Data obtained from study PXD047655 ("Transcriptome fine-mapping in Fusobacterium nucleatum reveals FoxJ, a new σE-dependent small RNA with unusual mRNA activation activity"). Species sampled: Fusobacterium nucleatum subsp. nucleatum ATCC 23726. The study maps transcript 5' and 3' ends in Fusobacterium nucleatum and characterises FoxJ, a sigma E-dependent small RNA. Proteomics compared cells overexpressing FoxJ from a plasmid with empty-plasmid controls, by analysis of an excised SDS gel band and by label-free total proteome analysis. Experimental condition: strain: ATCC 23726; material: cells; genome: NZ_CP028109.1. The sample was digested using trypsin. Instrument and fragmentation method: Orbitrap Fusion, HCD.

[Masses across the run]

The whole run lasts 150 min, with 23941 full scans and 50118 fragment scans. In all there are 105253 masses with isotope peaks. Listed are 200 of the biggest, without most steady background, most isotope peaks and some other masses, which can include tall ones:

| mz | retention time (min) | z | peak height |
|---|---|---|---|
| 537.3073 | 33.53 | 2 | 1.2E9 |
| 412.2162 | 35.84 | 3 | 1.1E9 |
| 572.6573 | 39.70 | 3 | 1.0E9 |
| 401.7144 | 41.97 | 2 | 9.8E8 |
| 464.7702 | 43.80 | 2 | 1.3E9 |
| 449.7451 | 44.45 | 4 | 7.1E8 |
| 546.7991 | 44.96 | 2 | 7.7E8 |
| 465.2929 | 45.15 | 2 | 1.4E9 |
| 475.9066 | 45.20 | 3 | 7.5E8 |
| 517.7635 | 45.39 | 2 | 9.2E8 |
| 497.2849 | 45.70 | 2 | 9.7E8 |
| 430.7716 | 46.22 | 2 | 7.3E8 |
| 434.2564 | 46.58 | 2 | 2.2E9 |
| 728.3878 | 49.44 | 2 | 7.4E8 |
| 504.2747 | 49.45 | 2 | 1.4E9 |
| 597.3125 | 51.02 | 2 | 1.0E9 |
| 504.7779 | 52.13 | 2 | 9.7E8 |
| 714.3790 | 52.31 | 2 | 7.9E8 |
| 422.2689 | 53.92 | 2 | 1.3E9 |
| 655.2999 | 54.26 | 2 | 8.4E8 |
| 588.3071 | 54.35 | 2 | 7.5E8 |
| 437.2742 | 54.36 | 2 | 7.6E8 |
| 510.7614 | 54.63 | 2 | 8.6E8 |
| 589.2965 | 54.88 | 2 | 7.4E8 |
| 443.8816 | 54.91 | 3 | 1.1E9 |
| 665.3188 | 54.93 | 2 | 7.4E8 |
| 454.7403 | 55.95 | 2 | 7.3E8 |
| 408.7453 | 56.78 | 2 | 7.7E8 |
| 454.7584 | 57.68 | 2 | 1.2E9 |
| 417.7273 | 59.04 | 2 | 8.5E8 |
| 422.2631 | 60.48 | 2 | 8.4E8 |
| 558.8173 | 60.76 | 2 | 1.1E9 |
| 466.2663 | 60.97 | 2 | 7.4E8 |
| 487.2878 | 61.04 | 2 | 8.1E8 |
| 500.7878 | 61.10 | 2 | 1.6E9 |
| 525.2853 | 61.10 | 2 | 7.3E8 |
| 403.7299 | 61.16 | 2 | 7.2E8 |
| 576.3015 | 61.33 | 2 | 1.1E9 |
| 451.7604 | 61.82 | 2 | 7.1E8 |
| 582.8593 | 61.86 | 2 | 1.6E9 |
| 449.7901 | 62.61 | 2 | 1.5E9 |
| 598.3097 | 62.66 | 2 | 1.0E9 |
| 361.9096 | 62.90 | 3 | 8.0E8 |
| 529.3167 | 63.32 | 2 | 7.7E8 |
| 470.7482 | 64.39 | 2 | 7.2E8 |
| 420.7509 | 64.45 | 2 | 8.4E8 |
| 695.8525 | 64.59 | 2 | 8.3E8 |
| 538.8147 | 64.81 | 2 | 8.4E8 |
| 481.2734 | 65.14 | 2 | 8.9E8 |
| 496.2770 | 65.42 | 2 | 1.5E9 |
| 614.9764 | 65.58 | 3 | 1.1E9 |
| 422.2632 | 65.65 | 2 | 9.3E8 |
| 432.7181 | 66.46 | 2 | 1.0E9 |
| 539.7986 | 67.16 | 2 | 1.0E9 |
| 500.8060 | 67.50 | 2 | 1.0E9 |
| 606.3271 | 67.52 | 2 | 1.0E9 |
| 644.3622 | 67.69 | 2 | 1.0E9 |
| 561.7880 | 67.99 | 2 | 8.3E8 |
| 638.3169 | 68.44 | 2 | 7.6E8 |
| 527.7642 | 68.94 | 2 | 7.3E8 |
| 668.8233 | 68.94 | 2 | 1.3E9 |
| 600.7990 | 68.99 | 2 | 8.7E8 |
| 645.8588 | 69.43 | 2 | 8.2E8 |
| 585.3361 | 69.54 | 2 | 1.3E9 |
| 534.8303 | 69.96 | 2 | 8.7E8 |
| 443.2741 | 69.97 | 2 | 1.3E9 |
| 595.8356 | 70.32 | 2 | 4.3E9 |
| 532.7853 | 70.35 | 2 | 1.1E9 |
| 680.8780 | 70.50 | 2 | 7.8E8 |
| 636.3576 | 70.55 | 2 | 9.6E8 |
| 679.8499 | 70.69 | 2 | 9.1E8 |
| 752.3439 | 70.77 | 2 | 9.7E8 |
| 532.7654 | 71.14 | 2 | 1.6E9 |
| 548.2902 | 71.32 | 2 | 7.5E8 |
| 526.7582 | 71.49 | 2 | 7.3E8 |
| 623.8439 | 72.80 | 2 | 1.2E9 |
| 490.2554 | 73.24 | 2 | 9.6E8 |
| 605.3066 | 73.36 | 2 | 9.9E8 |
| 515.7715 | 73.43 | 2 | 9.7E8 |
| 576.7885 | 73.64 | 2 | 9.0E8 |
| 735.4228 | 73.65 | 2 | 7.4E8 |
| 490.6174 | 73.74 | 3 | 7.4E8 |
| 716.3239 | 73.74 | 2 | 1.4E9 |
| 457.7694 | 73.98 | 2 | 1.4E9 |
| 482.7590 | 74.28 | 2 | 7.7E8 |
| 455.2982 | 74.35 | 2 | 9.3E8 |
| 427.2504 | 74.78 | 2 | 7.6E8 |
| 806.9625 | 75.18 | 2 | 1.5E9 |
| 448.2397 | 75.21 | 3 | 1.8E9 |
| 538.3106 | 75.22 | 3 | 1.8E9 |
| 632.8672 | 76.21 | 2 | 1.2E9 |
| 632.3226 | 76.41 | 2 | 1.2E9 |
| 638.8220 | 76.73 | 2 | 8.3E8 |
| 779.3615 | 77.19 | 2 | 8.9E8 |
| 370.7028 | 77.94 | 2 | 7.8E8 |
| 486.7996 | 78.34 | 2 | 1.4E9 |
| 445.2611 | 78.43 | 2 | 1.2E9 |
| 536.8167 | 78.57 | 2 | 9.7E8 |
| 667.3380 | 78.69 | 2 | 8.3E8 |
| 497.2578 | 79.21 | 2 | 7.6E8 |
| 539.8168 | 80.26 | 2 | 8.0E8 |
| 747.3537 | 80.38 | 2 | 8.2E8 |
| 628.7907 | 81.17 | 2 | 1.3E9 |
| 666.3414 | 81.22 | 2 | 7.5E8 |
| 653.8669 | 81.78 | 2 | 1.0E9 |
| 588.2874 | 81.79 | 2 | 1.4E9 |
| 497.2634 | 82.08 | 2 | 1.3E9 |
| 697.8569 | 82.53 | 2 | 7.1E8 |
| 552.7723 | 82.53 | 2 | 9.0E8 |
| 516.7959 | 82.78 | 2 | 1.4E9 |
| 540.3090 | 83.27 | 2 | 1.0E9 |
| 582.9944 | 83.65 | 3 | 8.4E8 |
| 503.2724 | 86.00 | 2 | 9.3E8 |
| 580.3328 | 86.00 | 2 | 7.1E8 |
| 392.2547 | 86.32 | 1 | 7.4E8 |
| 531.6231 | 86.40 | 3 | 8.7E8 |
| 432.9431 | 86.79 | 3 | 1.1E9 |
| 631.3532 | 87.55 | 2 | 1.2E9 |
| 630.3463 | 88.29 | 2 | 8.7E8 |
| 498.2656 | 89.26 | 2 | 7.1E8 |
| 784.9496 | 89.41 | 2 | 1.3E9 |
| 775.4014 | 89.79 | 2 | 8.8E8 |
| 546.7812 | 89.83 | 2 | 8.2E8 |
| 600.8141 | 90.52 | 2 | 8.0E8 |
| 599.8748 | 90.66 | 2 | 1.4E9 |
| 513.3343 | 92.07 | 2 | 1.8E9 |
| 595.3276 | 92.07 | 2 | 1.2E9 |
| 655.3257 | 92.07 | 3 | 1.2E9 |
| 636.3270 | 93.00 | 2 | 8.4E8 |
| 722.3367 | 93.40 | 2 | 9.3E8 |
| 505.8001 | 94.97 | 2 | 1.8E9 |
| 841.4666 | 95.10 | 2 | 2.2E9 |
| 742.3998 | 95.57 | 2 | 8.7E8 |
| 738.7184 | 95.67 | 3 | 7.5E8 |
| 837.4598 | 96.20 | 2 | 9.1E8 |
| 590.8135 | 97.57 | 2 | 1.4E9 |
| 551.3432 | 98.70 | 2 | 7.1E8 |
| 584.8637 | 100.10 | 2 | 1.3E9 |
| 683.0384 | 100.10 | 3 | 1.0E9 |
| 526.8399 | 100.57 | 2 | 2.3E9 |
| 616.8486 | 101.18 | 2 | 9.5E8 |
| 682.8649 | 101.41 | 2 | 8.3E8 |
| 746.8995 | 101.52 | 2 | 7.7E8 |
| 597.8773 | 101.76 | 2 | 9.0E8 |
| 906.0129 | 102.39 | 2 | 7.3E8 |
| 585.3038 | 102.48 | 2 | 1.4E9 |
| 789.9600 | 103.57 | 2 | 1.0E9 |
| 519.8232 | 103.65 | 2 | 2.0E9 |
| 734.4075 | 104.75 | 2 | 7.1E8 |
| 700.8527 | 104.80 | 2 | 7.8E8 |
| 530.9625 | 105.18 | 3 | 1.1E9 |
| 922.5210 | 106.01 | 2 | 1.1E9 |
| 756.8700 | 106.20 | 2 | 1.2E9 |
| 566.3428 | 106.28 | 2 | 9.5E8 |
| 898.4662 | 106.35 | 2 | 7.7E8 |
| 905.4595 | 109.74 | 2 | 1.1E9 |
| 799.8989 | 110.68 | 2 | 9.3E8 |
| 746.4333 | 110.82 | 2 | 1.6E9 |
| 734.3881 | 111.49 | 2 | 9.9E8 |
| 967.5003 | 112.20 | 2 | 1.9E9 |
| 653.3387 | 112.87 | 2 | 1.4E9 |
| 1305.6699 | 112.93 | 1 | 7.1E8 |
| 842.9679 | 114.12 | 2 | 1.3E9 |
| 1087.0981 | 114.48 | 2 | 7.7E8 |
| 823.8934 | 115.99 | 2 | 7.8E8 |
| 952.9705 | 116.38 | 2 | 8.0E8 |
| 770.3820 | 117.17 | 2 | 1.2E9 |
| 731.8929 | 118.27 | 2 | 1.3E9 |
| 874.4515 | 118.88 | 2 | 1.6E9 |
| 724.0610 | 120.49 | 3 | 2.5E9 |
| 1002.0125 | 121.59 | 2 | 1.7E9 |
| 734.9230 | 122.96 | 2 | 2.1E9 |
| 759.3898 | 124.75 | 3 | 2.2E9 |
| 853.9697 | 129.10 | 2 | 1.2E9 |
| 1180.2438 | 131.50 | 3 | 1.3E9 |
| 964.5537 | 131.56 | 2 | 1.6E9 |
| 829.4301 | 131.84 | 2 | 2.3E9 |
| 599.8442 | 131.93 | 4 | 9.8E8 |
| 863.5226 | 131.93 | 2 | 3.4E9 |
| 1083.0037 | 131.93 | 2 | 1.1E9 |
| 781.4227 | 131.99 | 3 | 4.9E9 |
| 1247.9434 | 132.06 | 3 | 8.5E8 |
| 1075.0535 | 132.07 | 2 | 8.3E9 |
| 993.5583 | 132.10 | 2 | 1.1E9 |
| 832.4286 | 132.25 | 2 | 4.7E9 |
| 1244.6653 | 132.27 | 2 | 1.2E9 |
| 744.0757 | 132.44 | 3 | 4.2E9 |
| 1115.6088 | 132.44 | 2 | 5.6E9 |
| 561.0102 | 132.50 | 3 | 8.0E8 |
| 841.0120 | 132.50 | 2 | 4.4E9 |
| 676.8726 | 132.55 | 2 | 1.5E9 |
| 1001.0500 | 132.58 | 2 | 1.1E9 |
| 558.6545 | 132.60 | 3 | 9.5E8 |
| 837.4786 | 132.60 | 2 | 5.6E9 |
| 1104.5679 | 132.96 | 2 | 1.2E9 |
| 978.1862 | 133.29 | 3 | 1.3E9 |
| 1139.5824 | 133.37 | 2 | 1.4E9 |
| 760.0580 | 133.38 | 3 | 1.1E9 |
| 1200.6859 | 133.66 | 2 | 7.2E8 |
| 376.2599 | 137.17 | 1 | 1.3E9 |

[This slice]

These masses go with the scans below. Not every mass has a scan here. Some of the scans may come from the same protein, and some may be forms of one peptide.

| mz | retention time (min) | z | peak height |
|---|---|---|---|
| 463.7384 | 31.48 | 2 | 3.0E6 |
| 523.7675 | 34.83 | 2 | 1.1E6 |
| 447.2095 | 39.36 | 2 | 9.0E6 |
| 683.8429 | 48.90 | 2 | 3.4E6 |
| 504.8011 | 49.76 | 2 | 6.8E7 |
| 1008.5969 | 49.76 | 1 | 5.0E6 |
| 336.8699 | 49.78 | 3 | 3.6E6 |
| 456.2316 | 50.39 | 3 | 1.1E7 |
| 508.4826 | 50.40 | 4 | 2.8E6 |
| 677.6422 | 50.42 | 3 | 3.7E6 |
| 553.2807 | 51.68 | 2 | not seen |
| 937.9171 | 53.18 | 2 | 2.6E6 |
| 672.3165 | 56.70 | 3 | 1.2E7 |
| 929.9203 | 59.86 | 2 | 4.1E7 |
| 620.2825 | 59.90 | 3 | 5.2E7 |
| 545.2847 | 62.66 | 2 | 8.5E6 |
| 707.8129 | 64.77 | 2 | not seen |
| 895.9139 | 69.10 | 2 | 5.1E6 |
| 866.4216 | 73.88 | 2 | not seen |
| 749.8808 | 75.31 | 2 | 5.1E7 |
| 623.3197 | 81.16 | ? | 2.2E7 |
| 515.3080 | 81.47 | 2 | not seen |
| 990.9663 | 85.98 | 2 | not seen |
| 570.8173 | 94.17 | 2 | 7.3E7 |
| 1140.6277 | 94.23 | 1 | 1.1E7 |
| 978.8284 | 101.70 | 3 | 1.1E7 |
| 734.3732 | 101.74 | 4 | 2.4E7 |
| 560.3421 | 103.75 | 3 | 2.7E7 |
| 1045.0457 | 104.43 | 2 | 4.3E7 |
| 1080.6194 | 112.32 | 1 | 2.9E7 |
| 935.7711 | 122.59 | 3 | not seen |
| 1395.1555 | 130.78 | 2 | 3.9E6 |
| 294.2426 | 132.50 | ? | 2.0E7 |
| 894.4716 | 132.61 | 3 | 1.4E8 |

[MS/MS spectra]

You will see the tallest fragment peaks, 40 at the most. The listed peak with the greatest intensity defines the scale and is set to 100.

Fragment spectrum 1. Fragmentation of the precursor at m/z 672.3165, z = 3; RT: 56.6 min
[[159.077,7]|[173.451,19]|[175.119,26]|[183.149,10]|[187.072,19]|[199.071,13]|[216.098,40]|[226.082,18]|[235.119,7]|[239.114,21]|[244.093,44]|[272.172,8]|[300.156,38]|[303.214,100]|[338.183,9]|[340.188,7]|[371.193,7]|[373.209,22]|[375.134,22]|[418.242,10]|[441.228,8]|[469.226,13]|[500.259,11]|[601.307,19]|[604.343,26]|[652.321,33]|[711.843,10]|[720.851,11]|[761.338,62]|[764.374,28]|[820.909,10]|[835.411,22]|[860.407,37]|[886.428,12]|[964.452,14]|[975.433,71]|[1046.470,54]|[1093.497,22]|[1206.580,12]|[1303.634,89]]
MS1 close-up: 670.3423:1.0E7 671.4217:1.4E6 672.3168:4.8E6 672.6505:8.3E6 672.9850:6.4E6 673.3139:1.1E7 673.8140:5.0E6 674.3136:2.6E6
Ion assignments:
175.119,y1
303.214,y2
418.242,y3
604.343,y5
764.374,y6
835.411,y7
964.452,y8
1093.497,y9
1206.580,y10
1303.634,y11
652.321,y11^2
720.851,y12^2
820.909,y14^2
886.428,y15^2
244.093,b2
375.134,b3
711.843,y12-18^2
226.082,b2-18
216.098,a2
235.119,internal HP
239.114,internal TH
338.183,internal VTH
340.188,internal PLE
469.226,internal MVTH
Candidates, best first:
  NEMVTHPLEEAC[+57.0215]SVDKR	0.99
Probable second peptide in the scan: DALADVC[+57.0215]TGGNPR, 2+, precursor 673.31. Ions: b2 187.072, y2 272.172, b3 300.156, b4 371.193, y5 500.259, y6 601.307, y7 761.338, y8 860.407, y9 975.433, y10 1046.470

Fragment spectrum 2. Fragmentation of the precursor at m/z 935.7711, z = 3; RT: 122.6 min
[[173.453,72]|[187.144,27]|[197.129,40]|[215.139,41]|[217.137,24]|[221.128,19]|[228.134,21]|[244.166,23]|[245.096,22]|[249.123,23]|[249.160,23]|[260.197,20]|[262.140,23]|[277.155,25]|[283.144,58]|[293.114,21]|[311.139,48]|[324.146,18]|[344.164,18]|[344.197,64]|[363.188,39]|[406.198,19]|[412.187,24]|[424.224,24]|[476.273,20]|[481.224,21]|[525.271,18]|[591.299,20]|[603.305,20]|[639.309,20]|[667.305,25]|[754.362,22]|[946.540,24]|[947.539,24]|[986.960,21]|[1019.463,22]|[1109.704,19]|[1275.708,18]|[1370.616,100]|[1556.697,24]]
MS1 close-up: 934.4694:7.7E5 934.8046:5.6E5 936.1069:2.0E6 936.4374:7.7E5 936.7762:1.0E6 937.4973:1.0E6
Ion assignments:
262.140,y2
363.188,y3
476.273,y4
591.299,y5
754.362,y6
1370.616,y12
1556.697,y13
215.139,b2
525.271,b4
197.129,b2-18
344.197,b3-18
187.144,a2
412.187,internal TFY
424.224,internal FYL
Candidates, best first:
  LTFYLM[+15.9949]PMVHWPESMATYDITDK	0.45
  LTFYLMPM[+15.9949]VHWPESMATYDITDK	0.45

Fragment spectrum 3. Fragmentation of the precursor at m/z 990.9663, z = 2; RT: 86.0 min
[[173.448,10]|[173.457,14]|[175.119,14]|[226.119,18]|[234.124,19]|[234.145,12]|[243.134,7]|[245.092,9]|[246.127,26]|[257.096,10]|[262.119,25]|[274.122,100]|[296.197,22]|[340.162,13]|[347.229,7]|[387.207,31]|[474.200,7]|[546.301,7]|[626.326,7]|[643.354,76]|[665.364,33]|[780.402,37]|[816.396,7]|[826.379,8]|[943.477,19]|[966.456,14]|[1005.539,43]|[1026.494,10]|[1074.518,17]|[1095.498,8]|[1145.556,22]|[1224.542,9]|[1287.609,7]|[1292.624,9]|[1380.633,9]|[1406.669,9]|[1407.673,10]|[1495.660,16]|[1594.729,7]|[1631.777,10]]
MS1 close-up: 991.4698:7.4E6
Ion assignments:
234.145,y2
347.229,y3
665.364,y6
966.456,y9
1095.498,y10
1224.542,y11
1380.633,y13
1495.660,y14
1594.729,y15
274.122,b2
387.207,b3
246.127,a2
234.124,internal NF-28
262.119,internal NF
Candidates, best first:
  IC[+57.0215]IVDGVEEGEN[+0.9840]GNFLSK	0.98

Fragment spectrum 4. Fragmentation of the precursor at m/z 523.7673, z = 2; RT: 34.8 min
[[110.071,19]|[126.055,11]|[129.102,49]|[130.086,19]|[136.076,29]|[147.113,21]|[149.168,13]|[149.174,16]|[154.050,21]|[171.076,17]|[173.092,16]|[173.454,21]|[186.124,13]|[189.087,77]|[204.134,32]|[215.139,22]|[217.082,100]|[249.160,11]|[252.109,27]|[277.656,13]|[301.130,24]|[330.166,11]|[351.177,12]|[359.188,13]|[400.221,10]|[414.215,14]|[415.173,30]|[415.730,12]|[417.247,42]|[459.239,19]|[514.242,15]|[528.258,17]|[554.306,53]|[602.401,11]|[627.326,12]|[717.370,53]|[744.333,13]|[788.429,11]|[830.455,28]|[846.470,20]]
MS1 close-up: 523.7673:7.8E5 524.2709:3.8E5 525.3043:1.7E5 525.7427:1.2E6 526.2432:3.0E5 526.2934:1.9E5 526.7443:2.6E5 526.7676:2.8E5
Ion assignments:
147.113,y1
204.134,y2
417.247,y4
554.306,y5
277.656,y5^2
717.370,y6
359.188,y6^2
830.455,y7
415.730,y7^2
217.082,b2
330.166,b3
744.333,b6
129.102,y1-18
130.086,y1-17
186.124,y2-18
400.221,y4-17
189.087,a2
252.109,internal HN
301.130,internal YH
351.177,internal HNV
414.215,internal IYH
415.173,internal YHN
514.242,internal YHNV
528.258,internal IYHN
110.071,imm(H)
136.076,imm(Y)
Candidates, best first:
  SEIYHNVGK	0.99

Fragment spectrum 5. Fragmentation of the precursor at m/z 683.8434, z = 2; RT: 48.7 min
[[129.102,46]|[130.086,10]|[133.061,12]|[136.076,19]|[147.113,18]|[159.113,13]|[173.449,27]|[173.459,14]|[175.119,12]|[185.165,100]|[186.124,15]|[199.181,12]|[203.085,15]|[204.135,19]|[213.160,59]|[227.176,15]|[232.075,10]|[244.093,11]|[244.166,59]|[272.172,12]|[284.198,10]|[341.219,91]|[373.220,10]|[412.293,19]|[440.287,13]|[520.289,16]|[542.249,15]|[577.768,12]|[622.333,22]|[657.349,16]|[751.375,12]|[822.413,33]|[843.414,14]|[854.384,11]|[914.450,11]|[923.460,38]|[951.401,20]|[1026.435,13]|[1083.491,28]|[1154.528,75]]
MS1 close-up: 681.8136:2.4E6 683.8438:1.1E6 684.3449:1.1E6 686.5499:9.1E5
Ion assignments:
147.113,y1
204.135,y2
622.333,y5
751.375,y6
822.413,y7
923.460,y8
1083.491,y9
542.249,y9^2
1154.528,y10
577.768,y10^2
213.160,b2
284.198,b3
129.102,y1-18
130.086,y1-17
186.124,y2-18
185.165,a2
232.075,internal AC[+57.0215]
Candidates, best first:
  IVAC[+57.0215]TAEFRDGK	0.99

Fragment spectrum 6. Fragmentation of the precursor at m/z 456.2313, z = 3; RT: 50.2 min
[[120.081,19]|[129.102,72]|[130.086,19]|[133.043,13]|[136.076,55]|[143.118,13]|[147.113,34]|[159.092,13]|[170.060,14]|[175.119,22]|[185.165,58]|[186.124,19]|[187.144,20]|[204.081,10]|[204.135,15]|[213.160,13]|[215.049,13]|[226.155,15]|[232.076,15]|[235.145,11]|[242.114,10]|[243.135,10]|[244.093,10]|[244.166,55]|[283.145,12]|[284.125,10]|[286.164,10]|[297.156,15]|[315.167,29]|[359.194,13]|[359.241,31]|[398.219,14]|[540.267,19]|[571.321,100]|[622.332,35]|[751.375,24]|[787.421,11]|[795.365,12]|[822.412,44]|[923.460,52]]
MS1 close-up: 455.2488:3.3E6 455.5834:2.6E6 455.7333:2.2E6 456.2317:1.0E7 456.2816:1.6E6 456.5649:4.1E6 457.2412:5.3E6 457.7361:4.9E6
The same neutral mass as scan 5, at another charge. The peaks in common include that scan's b2, y1, y2, y5, y6, y7 and y8.
Ion assignments:
147.113,y1
204.135,y2
622.332,y5
751.375,y6
822.412,y7
923.460,y8
213.160,b2
129.102,y1-18
130.086,y1-17
186.124,y2-18
185.165,a2
120.081,imm(F)
133.043,imm(C(cam))
Candidates, best first:
  IVAC[+57.0215]TAEFRDGK	0.99

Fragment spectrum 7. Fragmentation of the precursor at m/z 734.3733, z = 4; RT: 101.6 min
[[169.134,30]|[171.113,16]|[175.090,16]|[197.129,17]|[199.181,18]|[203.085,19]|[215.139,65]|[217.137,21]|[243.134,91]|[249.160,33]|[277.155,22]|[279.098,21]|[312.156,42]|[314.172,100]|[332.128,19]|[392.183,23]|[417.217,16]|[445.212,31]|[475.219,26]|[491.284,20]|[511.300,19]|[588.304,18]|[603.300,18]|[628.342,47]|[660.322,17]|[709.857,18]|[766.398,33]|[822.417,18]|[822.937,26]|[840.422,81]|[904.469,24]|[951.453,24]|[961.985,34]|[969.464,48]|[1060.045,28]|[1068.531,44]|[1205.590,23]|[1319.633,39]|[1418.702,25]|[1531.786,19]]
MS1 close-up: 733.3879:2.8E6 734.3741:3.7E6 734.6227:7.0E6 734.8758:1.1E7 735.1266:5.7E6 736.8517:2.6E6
Ion assignments:
491.284,y5
628.342,y6
840.422,y8
969.464,y9
1068.531,y10
1205.590,y11
603.300,y11^2
1319.633,y12
660.322,y12^2
1418.702,y13
709.857,y13^2
1531.786,y14
766.398,y14^2
822.937,y15^2
904.469,y16^2
961.985,y17^2
1060.045,y19^2
243.134,b2
314.172,b3
445.212,b4
822.417,y8-18
951.453,y9-18
215.139,a2
417.217,a4
169.134,internal PV-28
171.113,internal IG
175.090,internal AM-28
197.129,internal PV
203.085,internal AM
249.160,internal YI-28
277.155,internal YI
279.098,internal DY
312.156,internal PVD
332.128,internal EAM
392.183,internal DYI
475.219,internal PVDY
588.304,internal PVDYI
Candidates, best first:
  IEAMIGNSPVDYIIVNHVEPDHSGSIK	0.99

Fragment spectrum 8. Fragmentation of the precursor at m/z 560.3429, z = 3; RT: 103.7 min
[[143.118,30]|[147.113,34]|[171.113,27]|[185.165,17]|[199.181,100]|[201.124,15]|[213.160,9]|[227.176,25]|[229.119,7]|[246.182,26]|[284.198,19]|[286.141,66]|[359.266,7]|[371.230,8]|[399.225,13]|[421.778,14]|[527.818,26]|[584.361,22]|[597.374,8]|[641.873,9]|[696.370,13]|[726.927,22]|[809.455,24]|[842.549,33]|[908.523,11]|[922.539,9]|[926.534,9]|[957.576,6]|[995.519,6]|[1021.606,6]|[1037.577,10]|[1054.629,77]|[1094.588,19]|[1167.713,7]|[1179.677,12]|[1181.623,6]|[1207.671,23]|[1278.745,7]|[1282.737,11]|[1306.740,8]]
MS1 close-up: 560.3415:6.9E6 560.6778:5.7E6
Ion assignments:
147.113,y1
246.182,y2
359.266,y3
842.549,y7
421.778,y7^2
957.576,y8
1054.629,y9
527.818,y9^2
1167.713,y10
584.361,y10^2
1282.737,y11
641.873,y11^2
726.927,y13^2
227.176,b2
284.198,b3
199.181,a2
143.118,internal LG-28
171.113,internal LG
185.165,internal VI-28
201.124,internal LD-28
213.160,internal VI
229.119,internal LD
286.141,internal GLD
399.225,internal LGLD
696.370,internal PDERVV
Candidates, best first:
  LLGLDLPDERVVIVK	0.99

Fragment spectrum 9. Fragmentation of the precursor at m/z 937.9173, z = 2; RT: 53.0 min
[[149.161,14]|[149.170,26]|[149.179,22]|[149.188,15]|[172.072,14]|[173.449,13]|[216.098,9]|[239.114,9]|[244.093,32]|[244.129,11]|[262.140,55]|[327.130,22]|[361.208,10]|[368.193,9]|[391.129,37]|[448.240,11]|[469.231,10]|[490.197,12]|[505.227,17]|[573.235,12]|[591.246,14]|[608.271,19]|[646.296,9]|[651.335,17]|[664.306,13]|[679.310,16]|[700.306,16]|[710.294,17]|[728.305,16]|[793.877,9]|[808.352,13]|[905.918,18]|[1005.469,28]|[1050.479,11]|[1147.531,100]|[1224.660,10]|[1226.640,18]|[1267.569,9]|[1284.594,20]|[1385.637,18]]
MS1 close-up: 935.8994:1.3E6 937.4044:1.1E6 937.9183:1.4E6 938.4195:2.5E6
Ion assignments:
262.140,y2
361.208,y3
448.240,y4
608.271,y5
679.310,y6
808.352,y7
1050.479,y9
1147.531,y10
1284.594,y11
1385.637,y12
244.093,b2
391.129,b3
490.197,b4
591.246,b5
728.305,b6
1267.569,b11
244.129,y2-18
327.130,b3-64
573.235,b5-18
664.306,b6-64
710.294,b6-18
216.098,a2
700.306,a6
905.918,parent-64^2
239.114,internal TH
469.231,internal PLEE
Candidates, best first:
  NEM[+15.9949]VTHPLEEAC[+57.0215]SVDK	0.99

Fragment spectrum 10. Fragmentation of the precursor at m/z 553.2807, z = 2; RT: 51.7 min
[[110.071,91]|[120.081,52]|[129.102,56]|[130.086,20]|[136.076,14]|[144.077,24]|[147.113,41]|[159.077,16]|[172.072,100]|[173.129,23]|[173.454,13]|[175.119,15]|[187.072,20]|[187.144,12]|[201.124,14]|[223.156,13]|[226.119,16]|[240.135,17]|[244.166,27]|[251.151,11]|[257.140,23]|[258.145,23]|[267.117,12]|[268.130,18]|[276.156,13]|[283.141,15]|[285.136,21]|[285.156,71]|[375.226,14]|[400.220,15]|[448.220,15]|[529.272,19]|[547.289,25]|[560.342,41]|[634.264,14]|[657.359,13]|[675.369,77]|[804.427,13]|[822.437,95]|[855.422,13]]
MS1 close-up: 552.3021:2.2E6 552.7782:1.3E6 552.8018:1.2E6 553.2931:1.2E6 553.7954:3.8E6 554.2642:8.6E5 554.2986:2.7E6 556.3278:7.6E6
Ion assignments:
147.113,y1
276.156,y2
187.072,b2
129.102,y1-18
130.086,y1-17
258.145,y2-18
159.077,a2
Candidates, best first:
  GEAGVM[+15.9949]VGIEK	0.90

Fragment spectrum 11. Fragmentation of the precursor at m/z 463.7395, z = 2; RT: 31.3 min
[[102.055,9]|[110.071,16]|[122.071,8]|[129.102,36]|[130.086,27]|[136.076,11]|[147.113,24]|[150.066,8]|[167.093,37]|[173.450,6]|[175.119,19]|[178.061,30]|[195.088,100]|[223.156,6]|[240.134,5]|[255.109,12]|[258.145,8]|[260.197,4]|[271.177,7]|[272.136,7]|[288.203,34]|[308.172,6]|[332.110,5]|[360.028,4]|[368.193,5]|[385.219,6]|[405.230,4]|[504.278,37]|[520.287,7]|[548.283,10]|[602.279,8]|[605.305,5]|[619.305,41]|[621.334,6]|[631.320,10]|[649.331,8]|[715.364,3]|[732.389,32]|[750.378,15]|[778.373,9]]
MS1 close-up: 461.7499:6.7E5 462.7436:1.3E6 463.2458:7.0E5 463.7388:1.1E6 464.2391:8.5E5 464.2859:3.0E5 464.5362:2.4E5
Ion assignments:
175.119,y1
288.203,y2
504.278,y4
619.305,y5
732.389,y6
195.088,b2
308.172,b3
271.177,y2-17
602.279,y5-17
715.364,y6-17
167.093,a2
332.110,internal N[+0.9840]SE
102.055,imm(E)
110.071,imm(H)
Candidates, best first:
  GHIN[+0.9840]SEIR	0.99

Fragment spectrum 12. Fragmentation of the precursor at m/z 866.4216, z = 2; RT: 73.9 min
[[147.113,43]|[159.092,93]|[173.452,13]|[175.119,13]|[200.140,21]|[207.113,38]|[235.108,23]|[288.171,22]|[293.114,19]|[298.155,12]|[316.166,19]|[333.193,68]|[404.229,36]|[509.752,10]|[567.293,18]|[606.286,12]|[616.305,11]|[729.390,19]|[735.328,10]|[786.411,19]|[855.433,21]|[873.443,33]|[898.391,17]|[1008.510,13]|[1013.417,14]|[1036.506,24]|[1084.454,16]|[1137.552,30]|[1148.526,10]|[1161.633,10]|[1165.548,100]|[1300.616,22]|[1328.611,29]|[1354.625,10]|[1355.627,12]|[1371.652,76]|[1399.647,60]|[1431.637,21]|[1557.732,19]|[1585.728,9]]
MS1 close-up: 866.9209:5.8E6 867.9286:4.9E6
Ion assignments:
147.113,y1
333.193,y2
404.229,y3
567.293,y4
616.305,b6
729.390,b7
786.411,b8
873.443,b9
1036.506,b10
1165.548,b11
1328.611,b12
1399.647,b13
1585.728,b14
316.166,y2-17
1557.732,y14-18
855.433,b9-18
509.752,b10-18^2
1148.526,b11-17
1008.510,a10
1137.552,a11
1300.616,a12
1371.652,a13
207.113,internal YA-28
235.108,internal YA
293.114,internal YE
159.092,imm(W)
Candidates, best first:
  RAETGTLGSYEYAWK	0.99

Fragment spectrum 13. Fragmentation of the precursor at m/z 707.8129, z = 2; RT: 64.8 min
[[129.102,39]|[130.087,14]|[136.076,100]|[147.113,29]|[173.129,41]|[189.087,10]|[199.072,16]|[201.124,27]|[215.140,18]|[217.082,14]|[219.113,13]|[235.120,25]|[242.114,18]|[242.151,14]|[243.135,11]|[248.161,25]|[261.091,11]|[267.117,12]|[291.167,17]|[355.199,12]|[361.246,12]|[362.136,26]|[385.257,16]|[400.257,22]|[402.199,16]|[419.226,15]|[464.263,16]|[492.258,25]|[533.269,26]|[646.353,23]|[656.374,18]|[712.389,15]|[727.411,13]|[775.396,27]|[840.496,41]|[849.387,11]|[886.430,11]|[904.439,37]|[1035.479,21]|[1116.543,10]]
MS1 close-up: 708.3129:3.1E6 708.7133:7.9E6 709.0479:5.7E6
Ion assignments:
147.113,y1
291.167,y3
419.226,y4
533.269,y5
646.353,y6
775.396,y7
904.439,y8
1035.479,y9
217.082,b2
129.102,y1-18
130.087,y1-17
402.199,y4-17
886.430,y8-18
199.072,b2-18
362.136,b3-18
189.087,a2
215.140,internal EL-28
243.135,internal EL
261.091,internal ME
136.076,imm(Y)
Candidates, best first:
  ESYMEELNQGSK	0.99

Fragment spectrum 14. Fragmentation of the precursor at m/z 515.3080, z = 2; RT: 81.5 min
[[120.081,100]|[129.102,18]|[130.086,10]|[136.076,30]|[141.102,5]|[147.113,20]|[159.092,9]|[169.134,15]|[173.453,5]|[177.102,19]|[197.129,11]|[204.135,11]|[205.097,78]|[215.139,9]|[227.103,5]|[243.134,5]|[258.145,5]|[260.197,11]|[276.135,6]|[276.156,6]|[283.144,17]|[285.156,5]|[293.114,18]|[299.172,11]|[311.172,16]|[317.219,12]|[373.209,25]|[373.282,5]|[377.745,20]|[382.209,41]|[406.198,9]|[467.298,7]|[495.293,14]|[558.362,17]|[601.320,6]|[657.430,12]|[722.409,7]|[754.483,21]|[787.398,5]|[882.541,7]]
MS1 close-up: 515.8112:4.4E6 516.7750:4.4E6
Ion assignments:
147.113,y1
260.197,y2
373.282,y3
558.362,y5
657.430,y6
754.483,y7
377.745,y7^2
882.541,y9
205.097,b2
276.135,b3
129.102,y1-18
130.086,y1-17
177.102,a2
169.134,internal PV-28
197.129,internal PV
285.156,internal VNA
299.172,internal NAI
311.172,internal PVN
382.209,internal APVN
495.293,internal PVNAI
120.081,imm(F)
Candidates, best first:
  FGAPVNAILK	0.99

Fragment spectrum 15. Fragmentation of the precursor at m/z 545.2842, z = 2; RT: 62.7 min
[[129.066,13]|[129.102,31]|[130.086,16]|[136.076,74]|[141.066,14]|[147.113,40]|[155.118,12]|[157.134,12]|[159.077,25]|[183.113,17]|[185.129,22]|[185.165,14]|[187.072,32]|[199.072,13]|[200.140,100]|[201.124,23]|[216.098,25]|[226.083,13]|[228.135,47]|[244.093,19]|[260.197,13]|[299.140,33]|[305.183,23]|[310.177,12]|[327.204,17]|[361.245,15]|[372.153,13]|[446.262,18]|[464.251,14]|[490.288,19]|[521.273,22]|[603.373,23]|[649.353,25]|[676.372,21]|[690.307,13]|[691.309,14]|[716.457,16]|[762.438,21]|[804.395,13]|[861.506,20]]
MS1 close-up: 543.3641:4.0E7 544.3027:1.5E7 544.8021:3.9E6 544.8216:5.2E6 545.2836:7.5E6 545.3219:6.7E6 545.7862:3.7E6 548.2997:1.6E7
Ion assignments:
147.113,y1
446.262,y4
676.372,y6
187.072,b2
129.102,y1-18
130.086,y1-17
159.077,a2
Candidates, best first:
  GEAGVMVGIEK	0.90
Probable second peptide in the scan: NEQIIETIK, 2+, precursor 544.30. Ions: b2 244.093, y2 260.197, y3 361.245, b3 372.153, y4 490.288, y5 603.373, y6 716.457

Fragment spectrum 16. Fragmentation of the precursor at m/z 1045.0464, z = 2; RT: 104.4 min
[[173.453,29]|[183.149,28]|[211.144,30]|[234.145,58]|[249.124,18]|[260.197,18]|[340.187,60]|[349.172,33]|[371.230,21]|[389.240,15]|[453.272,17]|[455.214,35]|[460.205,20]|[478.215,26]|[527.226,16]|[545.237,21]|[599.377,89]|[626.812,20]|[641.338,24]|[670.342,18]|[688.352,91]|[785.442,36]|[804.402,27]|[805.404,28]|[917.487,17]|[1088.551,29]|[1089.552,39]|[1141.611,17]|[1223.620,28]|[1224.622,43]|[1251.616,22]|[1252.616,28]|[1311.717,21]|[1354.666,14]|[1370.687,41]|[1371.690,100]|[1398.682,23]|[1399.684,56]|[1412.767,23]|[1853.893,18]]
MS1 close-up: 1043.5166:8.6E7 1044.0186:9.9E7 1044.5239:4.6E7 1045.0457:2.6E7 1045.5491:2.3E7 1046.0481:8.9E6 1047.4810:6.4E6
Ion assignments:
260.197,y2
389.240,y3
599.377,y5
785.442,y7
1141.611,y10
1311.717,y12
1412.767,y13
371.230,y3-18
545.237,b5-18
249.124,a2
340.187,internal EPI
453.272,internal PIEI
Candidates, best first:
  EFANTLTGLEQVGEPIEIK selected as M+1	0.80
  EFADTLTGLEQVGEPIEIK	0.05
Probable second peptide in the scan: RDGGAIAYLGNYFPLEDSK, 2+, precursor 1043.52. Ions: y2 234.145, y3 349.172, y4 478.215, b7 641.338, y6 688.352, b8 804.402, b9 917.487, b11 1088.551, b12 1251.616, b13 1398.682

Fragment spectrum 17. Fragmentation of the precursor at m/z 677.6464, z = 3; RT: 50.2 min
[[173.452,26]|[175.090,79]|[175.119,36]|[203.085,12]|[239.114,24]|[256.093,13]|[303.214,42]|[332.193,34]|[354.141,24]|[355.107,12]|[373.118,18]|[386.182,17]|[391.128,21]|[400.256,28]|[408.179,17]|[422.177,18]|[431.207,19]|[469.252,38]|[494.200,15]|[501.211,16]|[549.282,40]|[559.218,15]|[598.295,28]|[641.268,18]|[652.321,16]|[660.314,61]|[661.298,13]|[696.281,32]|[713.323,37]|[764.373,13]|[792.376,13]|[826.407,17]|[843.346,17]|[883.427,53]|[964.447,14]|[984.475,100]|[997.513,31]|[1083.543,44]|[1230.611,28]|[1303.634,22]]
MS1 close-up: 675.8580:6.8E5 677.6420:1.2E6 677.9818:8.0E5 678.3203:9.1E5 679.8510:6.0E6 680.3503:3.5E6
Against scan 1, the neutral mass is about 15.99 Da heavier. Shared peaks include scan 1's y1, y2, y6, y8, y11 and y11^2. Shifted by that mass: that scan's b3 to 391.128.
Ion assignments:
175.119,y1
303.214,y2
764.373,y6
964.447,y8
1303.634,y11
652.321,y11^2
391.128,b3
373.118,b3-18
Candidates, best first:
  NEM[+15.9949]VTHPLEEAC[+57.0215]SVDKR	0.90

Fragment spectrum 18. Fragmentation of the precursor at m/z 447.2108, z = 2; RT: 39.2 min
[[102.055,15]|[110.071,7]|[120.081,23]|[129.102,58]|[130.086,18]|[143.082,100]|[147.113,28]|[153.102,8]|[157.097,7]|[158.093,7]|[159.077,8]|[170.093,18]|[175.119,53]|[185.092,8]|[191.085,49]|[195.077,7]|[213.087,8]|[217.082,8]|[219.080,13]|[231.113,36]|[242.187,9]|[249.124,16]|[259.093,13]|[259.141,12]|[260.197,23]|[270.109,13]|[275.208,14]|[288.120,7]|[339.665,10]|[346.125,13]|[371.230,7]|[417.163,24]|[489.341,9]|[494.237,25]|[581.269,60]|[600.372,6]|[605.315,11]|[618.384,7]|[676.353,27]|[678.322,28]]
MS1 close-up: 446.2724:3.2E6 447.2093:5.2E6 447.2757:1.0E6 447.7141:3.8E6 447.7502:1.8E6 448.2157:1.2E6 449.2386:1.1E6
Ion assignments:
175.119,y1
494.237,y4
581.269,y5
678.322,y6
339.665,y6^2
158.093,y1-17
120.081,imm(F)
Candidates, best first:
  GGTPSGFDR	0.99

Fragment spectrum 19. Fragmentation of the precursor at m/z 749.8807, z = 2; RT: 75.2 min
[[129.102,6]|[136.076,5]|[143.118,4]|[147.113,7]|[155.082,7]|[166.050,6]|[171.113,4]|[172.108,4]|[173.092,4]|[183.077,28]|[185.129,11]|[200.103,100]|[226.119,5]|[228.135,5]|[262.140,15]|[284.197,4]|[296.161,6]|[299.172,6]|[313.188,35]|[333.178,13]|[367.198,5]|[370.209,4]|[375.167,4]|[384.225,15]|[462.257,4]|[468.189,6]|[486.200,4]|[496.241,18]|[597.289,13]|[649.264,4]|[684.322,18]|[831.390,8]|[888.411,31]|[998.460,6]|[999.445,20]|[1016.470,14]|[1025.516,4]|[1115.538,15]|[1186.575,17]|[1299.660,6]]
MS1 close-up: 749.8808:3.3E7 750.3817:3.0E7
Ion assignments:
147.113,y1
262.140,y2
333.178,y3
496.241,y4
597.289,y5
684.322,y6
831.390,y7
888.411,y8
1016.470,y9
1115.538,y10
1186.575,y11
1299.660,y12
200.103,b2
313.188,b3
384.225,b4
129.102,y1-18
998.460,y9-18
999.445,y9-17
183.077,b2-17
296.161,b3-17
367.198,b4-17
172.108,a2
143.118,internal AV-28
171.113,internal AV
185.129,internal IA
228.135,internal VQ
284.197,internal IAV
299.172,internal AVQ
136.076,imm(Y)
Candidates, best first:
  AQIAVQGFSTYADK	0.99

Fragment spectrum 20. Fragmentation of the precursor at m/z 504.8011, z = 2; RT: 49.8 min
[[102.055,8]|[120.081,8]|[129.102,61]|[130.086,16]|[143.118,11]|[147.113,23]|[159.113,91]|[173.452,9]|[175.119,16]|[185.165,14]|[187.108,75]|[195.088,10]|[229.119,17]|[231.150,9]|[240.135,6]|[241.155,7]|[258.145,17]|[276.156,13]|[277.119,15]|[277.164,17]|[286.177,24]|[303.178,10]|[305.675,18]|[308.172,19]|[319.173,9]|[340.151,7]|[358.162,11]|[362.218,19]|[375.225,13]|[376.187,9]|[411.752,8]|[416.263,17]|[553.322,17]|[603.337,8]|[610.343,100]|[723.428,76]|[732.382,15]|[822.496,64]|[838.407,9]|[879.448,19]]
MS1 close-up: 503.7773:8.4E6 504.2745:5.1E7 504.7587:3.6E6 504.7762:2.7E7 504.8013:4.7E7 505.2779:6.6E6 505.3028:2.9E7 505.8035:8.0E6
Ion assignments:
175.119,y1
303.178,y2
416.263,y3
553.322,y4
277.164,y4^2
610.343,y5
305.675,y5^2
723.428,y6
362.218,y6^2
822.496,y7
411.752,y7^2
187.108,b2
286.177,b3
159.113,a2
195.088,internal GH
308.172,internal LGH
Candidates, best first:
  SVVLGHIQR	0.99

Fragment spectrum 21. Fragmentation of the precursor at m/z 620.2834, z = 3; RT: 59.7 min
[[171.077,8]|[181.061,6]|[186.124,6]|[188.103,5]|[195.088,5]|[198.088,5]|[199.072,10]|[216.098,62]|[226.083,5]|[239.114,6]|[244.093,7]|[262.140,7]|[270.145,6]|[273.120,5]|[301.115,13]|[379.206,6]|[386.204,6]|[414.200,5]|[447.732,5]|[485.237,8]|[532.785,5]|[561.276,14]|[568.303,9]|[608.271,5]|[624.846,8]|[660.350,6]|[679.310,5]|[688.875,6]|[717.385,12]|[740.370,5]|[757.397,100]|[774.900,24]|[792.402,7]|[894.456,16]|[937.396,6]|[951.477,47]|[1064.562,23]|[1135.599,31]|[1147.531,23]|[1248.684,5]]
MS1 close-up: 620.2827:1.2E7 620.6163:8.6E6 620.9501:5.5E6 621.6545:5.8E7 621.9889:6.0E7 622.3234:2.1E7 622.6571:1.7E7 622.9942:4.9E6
Compared with scan 9, the neutral mass is about 15.99 Da lighter. Shared peaks include that scan's b2, y2, y5, y6 and y10.
Ion assignments:
262.140,y2
608.271,y5
679.310,y6
937.396,y8
1147.531,y10
244.093,b2
226.083,b2-18
216.098,a2
Candidates, best first:
  NEMVTHPLEEAC[+57.0215]SVDK	0.90

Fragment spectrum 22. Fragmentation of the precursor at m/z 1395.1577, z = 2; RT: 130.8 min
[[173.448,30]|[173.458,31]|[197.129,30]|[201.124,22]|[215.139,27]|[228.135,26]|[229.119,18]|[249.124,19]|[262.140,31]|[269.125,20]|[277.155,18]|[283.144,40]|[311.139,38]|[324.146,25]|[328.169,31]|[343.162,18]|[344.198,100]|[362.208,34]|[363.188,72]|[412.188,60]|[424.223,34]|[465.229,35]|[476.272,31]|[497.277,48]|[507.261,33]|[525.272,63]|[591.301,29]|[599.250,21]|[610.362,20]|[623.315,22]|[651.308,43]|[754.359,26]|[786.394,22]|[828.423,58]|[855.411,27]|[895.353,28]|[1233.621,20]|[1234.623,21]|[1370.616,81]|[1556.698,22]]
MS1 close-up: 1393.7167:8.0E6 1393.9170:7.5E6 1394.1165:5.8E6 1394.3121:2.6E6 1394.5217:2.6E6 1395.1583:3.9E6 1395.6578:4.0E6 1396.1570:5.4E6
Ion assignments:
262.140,y2
363.188,y3
476.272,y4
591.301,y5
754.359,y6
855.411,y7
1370.616,y12
1556.698,y13
215.139,b2
362.208,b3
525.272,b4
1233.621,b10
197.129,b2-18
344.198,b3-18
507.261,b4-18
497.277,a4
201.124,internal DI-28
229.119,internal DI
249.124,internal TF
277.155,internal YL
283.144,internal FY-28
311.139,internal FY
324.146,internal HW
328.169,internal PMV
412.188,internal TFY
424.223,internal FYL
465.229,internal PMVH
651.308,internal PMVHW
1234.623,b10 13C
Candidates, best first:
  LTFYLMPMVHWPESMATYDITDK	0.99

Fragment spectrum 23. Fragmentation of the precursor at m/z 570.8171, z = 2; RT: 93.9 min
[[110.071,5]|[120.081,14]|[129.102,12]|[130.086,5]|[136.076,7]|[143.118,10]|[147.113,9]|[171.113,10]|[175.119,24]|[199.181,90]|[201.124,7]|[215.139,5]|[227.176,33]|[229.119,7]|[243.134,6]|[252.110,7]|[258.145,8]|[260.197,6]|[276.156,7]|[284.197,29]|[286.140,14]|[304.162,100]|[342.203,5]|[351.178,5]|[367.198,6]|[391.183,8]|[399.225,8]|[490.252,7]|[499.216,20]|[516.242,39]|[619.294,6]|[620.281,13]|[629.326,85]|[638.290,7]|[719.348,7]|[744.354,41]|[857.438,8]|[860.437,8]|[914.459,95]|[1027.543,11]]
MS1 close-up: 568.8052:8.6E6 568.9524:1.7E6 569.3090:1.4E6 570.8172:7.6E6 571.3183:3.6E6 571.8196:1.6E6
Relative to scan 8, this peptide measures about 538.39 Da lighter. Shared peaks include that scan's b2 and b3. Moved by the same mass: that scan's y7 to 304.162 (y2 here), y9 to 516.242 (y4 here), y10 to 629.326 (y5 here), y11 to 744.354 (y6 here).
Ion assignments:
175.119,y1
304.162,y2
516.242,y4
629.326,y5
744.354,y6
857.438,y7
914.459,y8
1027.543,y9
227.176,b2
284.197,b3
499.216,y4-17
199.181,a2
143.118,internal LG-28
171.113,internal LG
201.124,internal LD-28
229.119,internal LD
286.140,internal GLD
342.203,internal LDL
399.225,internal LGLD
Candidates, best first:
  LLGLDLPDER	0.99

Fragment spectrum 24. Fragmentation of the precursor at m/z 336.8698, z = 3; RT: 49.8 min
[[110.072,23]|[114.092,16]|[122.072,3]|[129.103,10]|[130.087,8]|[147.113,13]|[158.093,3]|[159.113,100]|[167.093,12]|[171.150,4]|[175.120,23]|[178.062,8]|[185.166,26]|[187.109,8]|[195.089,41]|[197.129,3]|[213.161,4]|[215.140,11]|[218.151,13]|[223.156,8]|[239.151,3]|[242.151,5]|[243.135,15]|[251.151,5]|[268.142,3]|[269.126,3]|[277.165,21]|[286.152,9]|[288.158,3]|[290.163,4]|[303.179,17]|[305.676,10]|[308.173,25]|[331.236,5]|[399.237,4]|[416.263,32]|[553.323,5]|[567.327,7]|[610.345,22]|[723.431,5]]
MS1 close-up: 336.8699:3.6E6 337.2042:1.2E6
The same neutral mass as scan 20, in a different charge state and at about the same time. The peaks in common include that scan's y1, y2, y3, y4, y4^2, y5, y5^2 and y6.
Ion assignments:
175.120,y1
303.179,y2
416.263,y3
553.323,y4
277.165,y4^2
610.345,y5
305.676,y5^2
723.431,y6
187.109,b2
158.093,y1-17
286.152,y2-17
399.237,y3-17
159.113,a2
167.093,internal GH-28
185.166,internal VL-28
195.089,internal GH
213.161,internal VL
223.156,internal HI-28
242.151,internal IQ
251.151,internal HI
308.173,internal LGH
110.072,imm(H)
Candidates, best first:
  SVVLGHIQR	0.99

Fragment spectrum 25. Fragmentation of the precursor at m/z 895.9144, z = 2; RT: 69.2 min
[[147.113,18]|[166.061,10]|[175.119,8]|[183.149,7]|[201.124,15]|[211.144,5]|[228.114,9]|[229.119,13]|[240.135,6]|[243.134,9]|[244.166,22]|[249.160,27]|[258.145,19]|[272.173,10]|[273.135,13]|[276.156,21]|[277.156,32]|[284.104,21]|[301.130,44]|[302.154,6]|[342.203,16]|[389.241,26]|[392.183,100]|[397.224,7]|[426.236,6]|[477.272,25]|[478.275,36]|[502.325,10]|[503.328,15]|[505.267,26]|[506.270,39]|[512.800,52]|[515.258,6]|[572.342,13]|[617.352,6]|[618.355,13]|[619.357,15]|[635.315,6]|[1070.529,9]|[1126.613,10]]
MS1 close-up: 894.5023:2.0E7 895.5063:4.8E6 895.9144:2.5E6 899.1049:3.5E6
Ion assignments: no assignments
Candidates, best first: no reliable match

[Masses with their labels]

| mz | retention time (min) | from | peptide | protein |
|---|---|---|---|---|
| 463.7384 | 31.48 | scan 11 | GHIN[+0.9840]SEIR | pfkA |
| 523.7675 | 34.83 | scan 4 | SEIYHNVGK | Sodium:neurotransmitter symporter family protein (D5RDF6) |
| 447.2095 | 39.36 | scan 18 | GGTPSGFDR | pfkA |
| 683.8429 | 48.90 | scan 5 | IVAC[+57.0215]TAEFRDGK | FMN-binding domain protein (D5RCB1) |
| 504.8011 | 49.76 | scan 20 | SVVLGHIQR | pfkA |
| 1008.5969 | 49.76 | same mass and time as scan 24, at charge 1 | SVVLGHIQR | pfkA |
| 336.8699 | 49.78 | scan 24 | SVVLGHIQR | pfkA |
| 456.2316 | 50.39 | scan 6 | IVAC[+57.0215]TAEFRDGK | FMN-binding domain protein (D5RCB1) |
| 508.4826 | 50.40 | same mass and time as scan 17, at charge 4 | NEM[+15.9949]VTHPLEEAC[+57.0215]SVDKR | pfkA |
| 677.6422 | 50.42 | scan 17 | NEM[+15.9949]VTHPLEEAC[+57.0215]SVDKR | pfkA |
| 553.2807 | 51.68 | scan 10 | GEAGVM[+15.9949]VGIEK | pfkA |
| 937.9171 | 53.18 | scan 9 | NEM[+15.9949]VTHPLEEAC[+57.0215]SVDK | pfkA |
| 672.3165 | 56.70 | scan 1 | NEMVTHPLEEAC[+57.0215]SVDKR | pfkA |
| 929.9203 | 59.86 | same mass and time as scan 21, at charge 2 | NEMVTHPLEEAC[+57.0215]SVDK | pfkA |
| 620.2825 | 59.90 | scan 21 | NEMVTHPLEEAC[+57.0215]SVDK | pfkA |
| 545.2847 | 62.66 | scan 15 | GEAGVMVGIEK | pfkA |
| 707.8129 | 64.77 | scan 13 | ESYMEELNQGSK | Sodium:neurotransmitter symporter family protein (D5RDF6) |
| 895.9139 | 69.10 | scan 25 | unassigned | - |
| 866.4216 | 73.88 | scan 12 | RAETGTLGSYEYAWK | Sodium:neurotransmitter symporter family protein (D5RDF6) |
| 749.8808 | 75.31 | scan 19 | AQIAVQGFSTYADK | FMN-binding domain protein (D5RCB1) |
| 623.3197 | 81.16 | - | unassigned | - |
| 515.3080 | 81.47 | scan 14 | FGAPVNAILK | fprA |
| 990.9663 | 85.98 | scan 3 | IC[+57.0215]IVDGVEEGEN[+0.9840]GNFLSK | fprA |
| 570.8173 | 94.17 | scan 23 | LLGLDLPDER | fprA |
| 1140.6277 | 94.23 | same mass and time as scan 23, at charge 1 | LLGLDLPDER | fprA |
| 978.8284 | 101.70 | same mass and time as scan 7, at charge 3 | IEAMIGNSPVDYIIVNHVEPDHSGSIK | fprA |
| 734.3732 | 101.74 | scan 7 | IEAMIGNSPVDYIIVNHVEPDHSGSIK | fprA |
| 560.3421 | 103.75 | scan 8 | LLGLDLPDERVVIVK | fprA |
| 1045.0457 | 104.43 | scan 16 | EFANTLTGLEQVGEPIEIK selected as M+1 (uncertain) | fprA, if the peptide is right |
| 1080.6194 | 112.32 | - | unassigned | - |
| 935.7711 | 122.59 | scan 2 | LTFYLM[+15.9949]PMVHWPESMATYDITDK (site uncertain) | fprA |
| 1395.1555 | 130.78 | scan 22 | LTFYLMPMVHWPESMATYDITDK | fprA |
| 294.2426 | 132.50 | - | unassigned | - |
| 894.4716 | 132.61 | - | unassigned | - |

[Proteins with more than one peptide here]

- Scans 1, 9, 10, 11, 15, 17, 18, 20, 21 and 24: 6 peptides of ATP-dependent 6-phosphofructokinase (pfkA, Q8RG98). These scans cover residues 238-263 and 280-307 of its 322 residues.
- Scans 2, 3, 7, 8, 14, 22 and 23: 6 peptides of Metallo-beta-lactamase domain protein (fprA, D5RFV7). These scans cover residues 46-90, 113-127, 139-161 and 204-213 of its 403 residues. Scan 16 may belong here too.
- Scans 4, 12 and 13: 3 peptides of Sodium:neurotransmitter symporter family protein (HMPREF0397_1241, D5RDF6). These scans cover residues 68-82, 394-405 and 409-417 of its 438 residues.
- Scans 5, 6 and 19: 2 peptides of FMN-binding domain protein (HMPREF0397_0846, D5RCB1). These scans cover residues 60-71 and 91-104 of its 140 residues.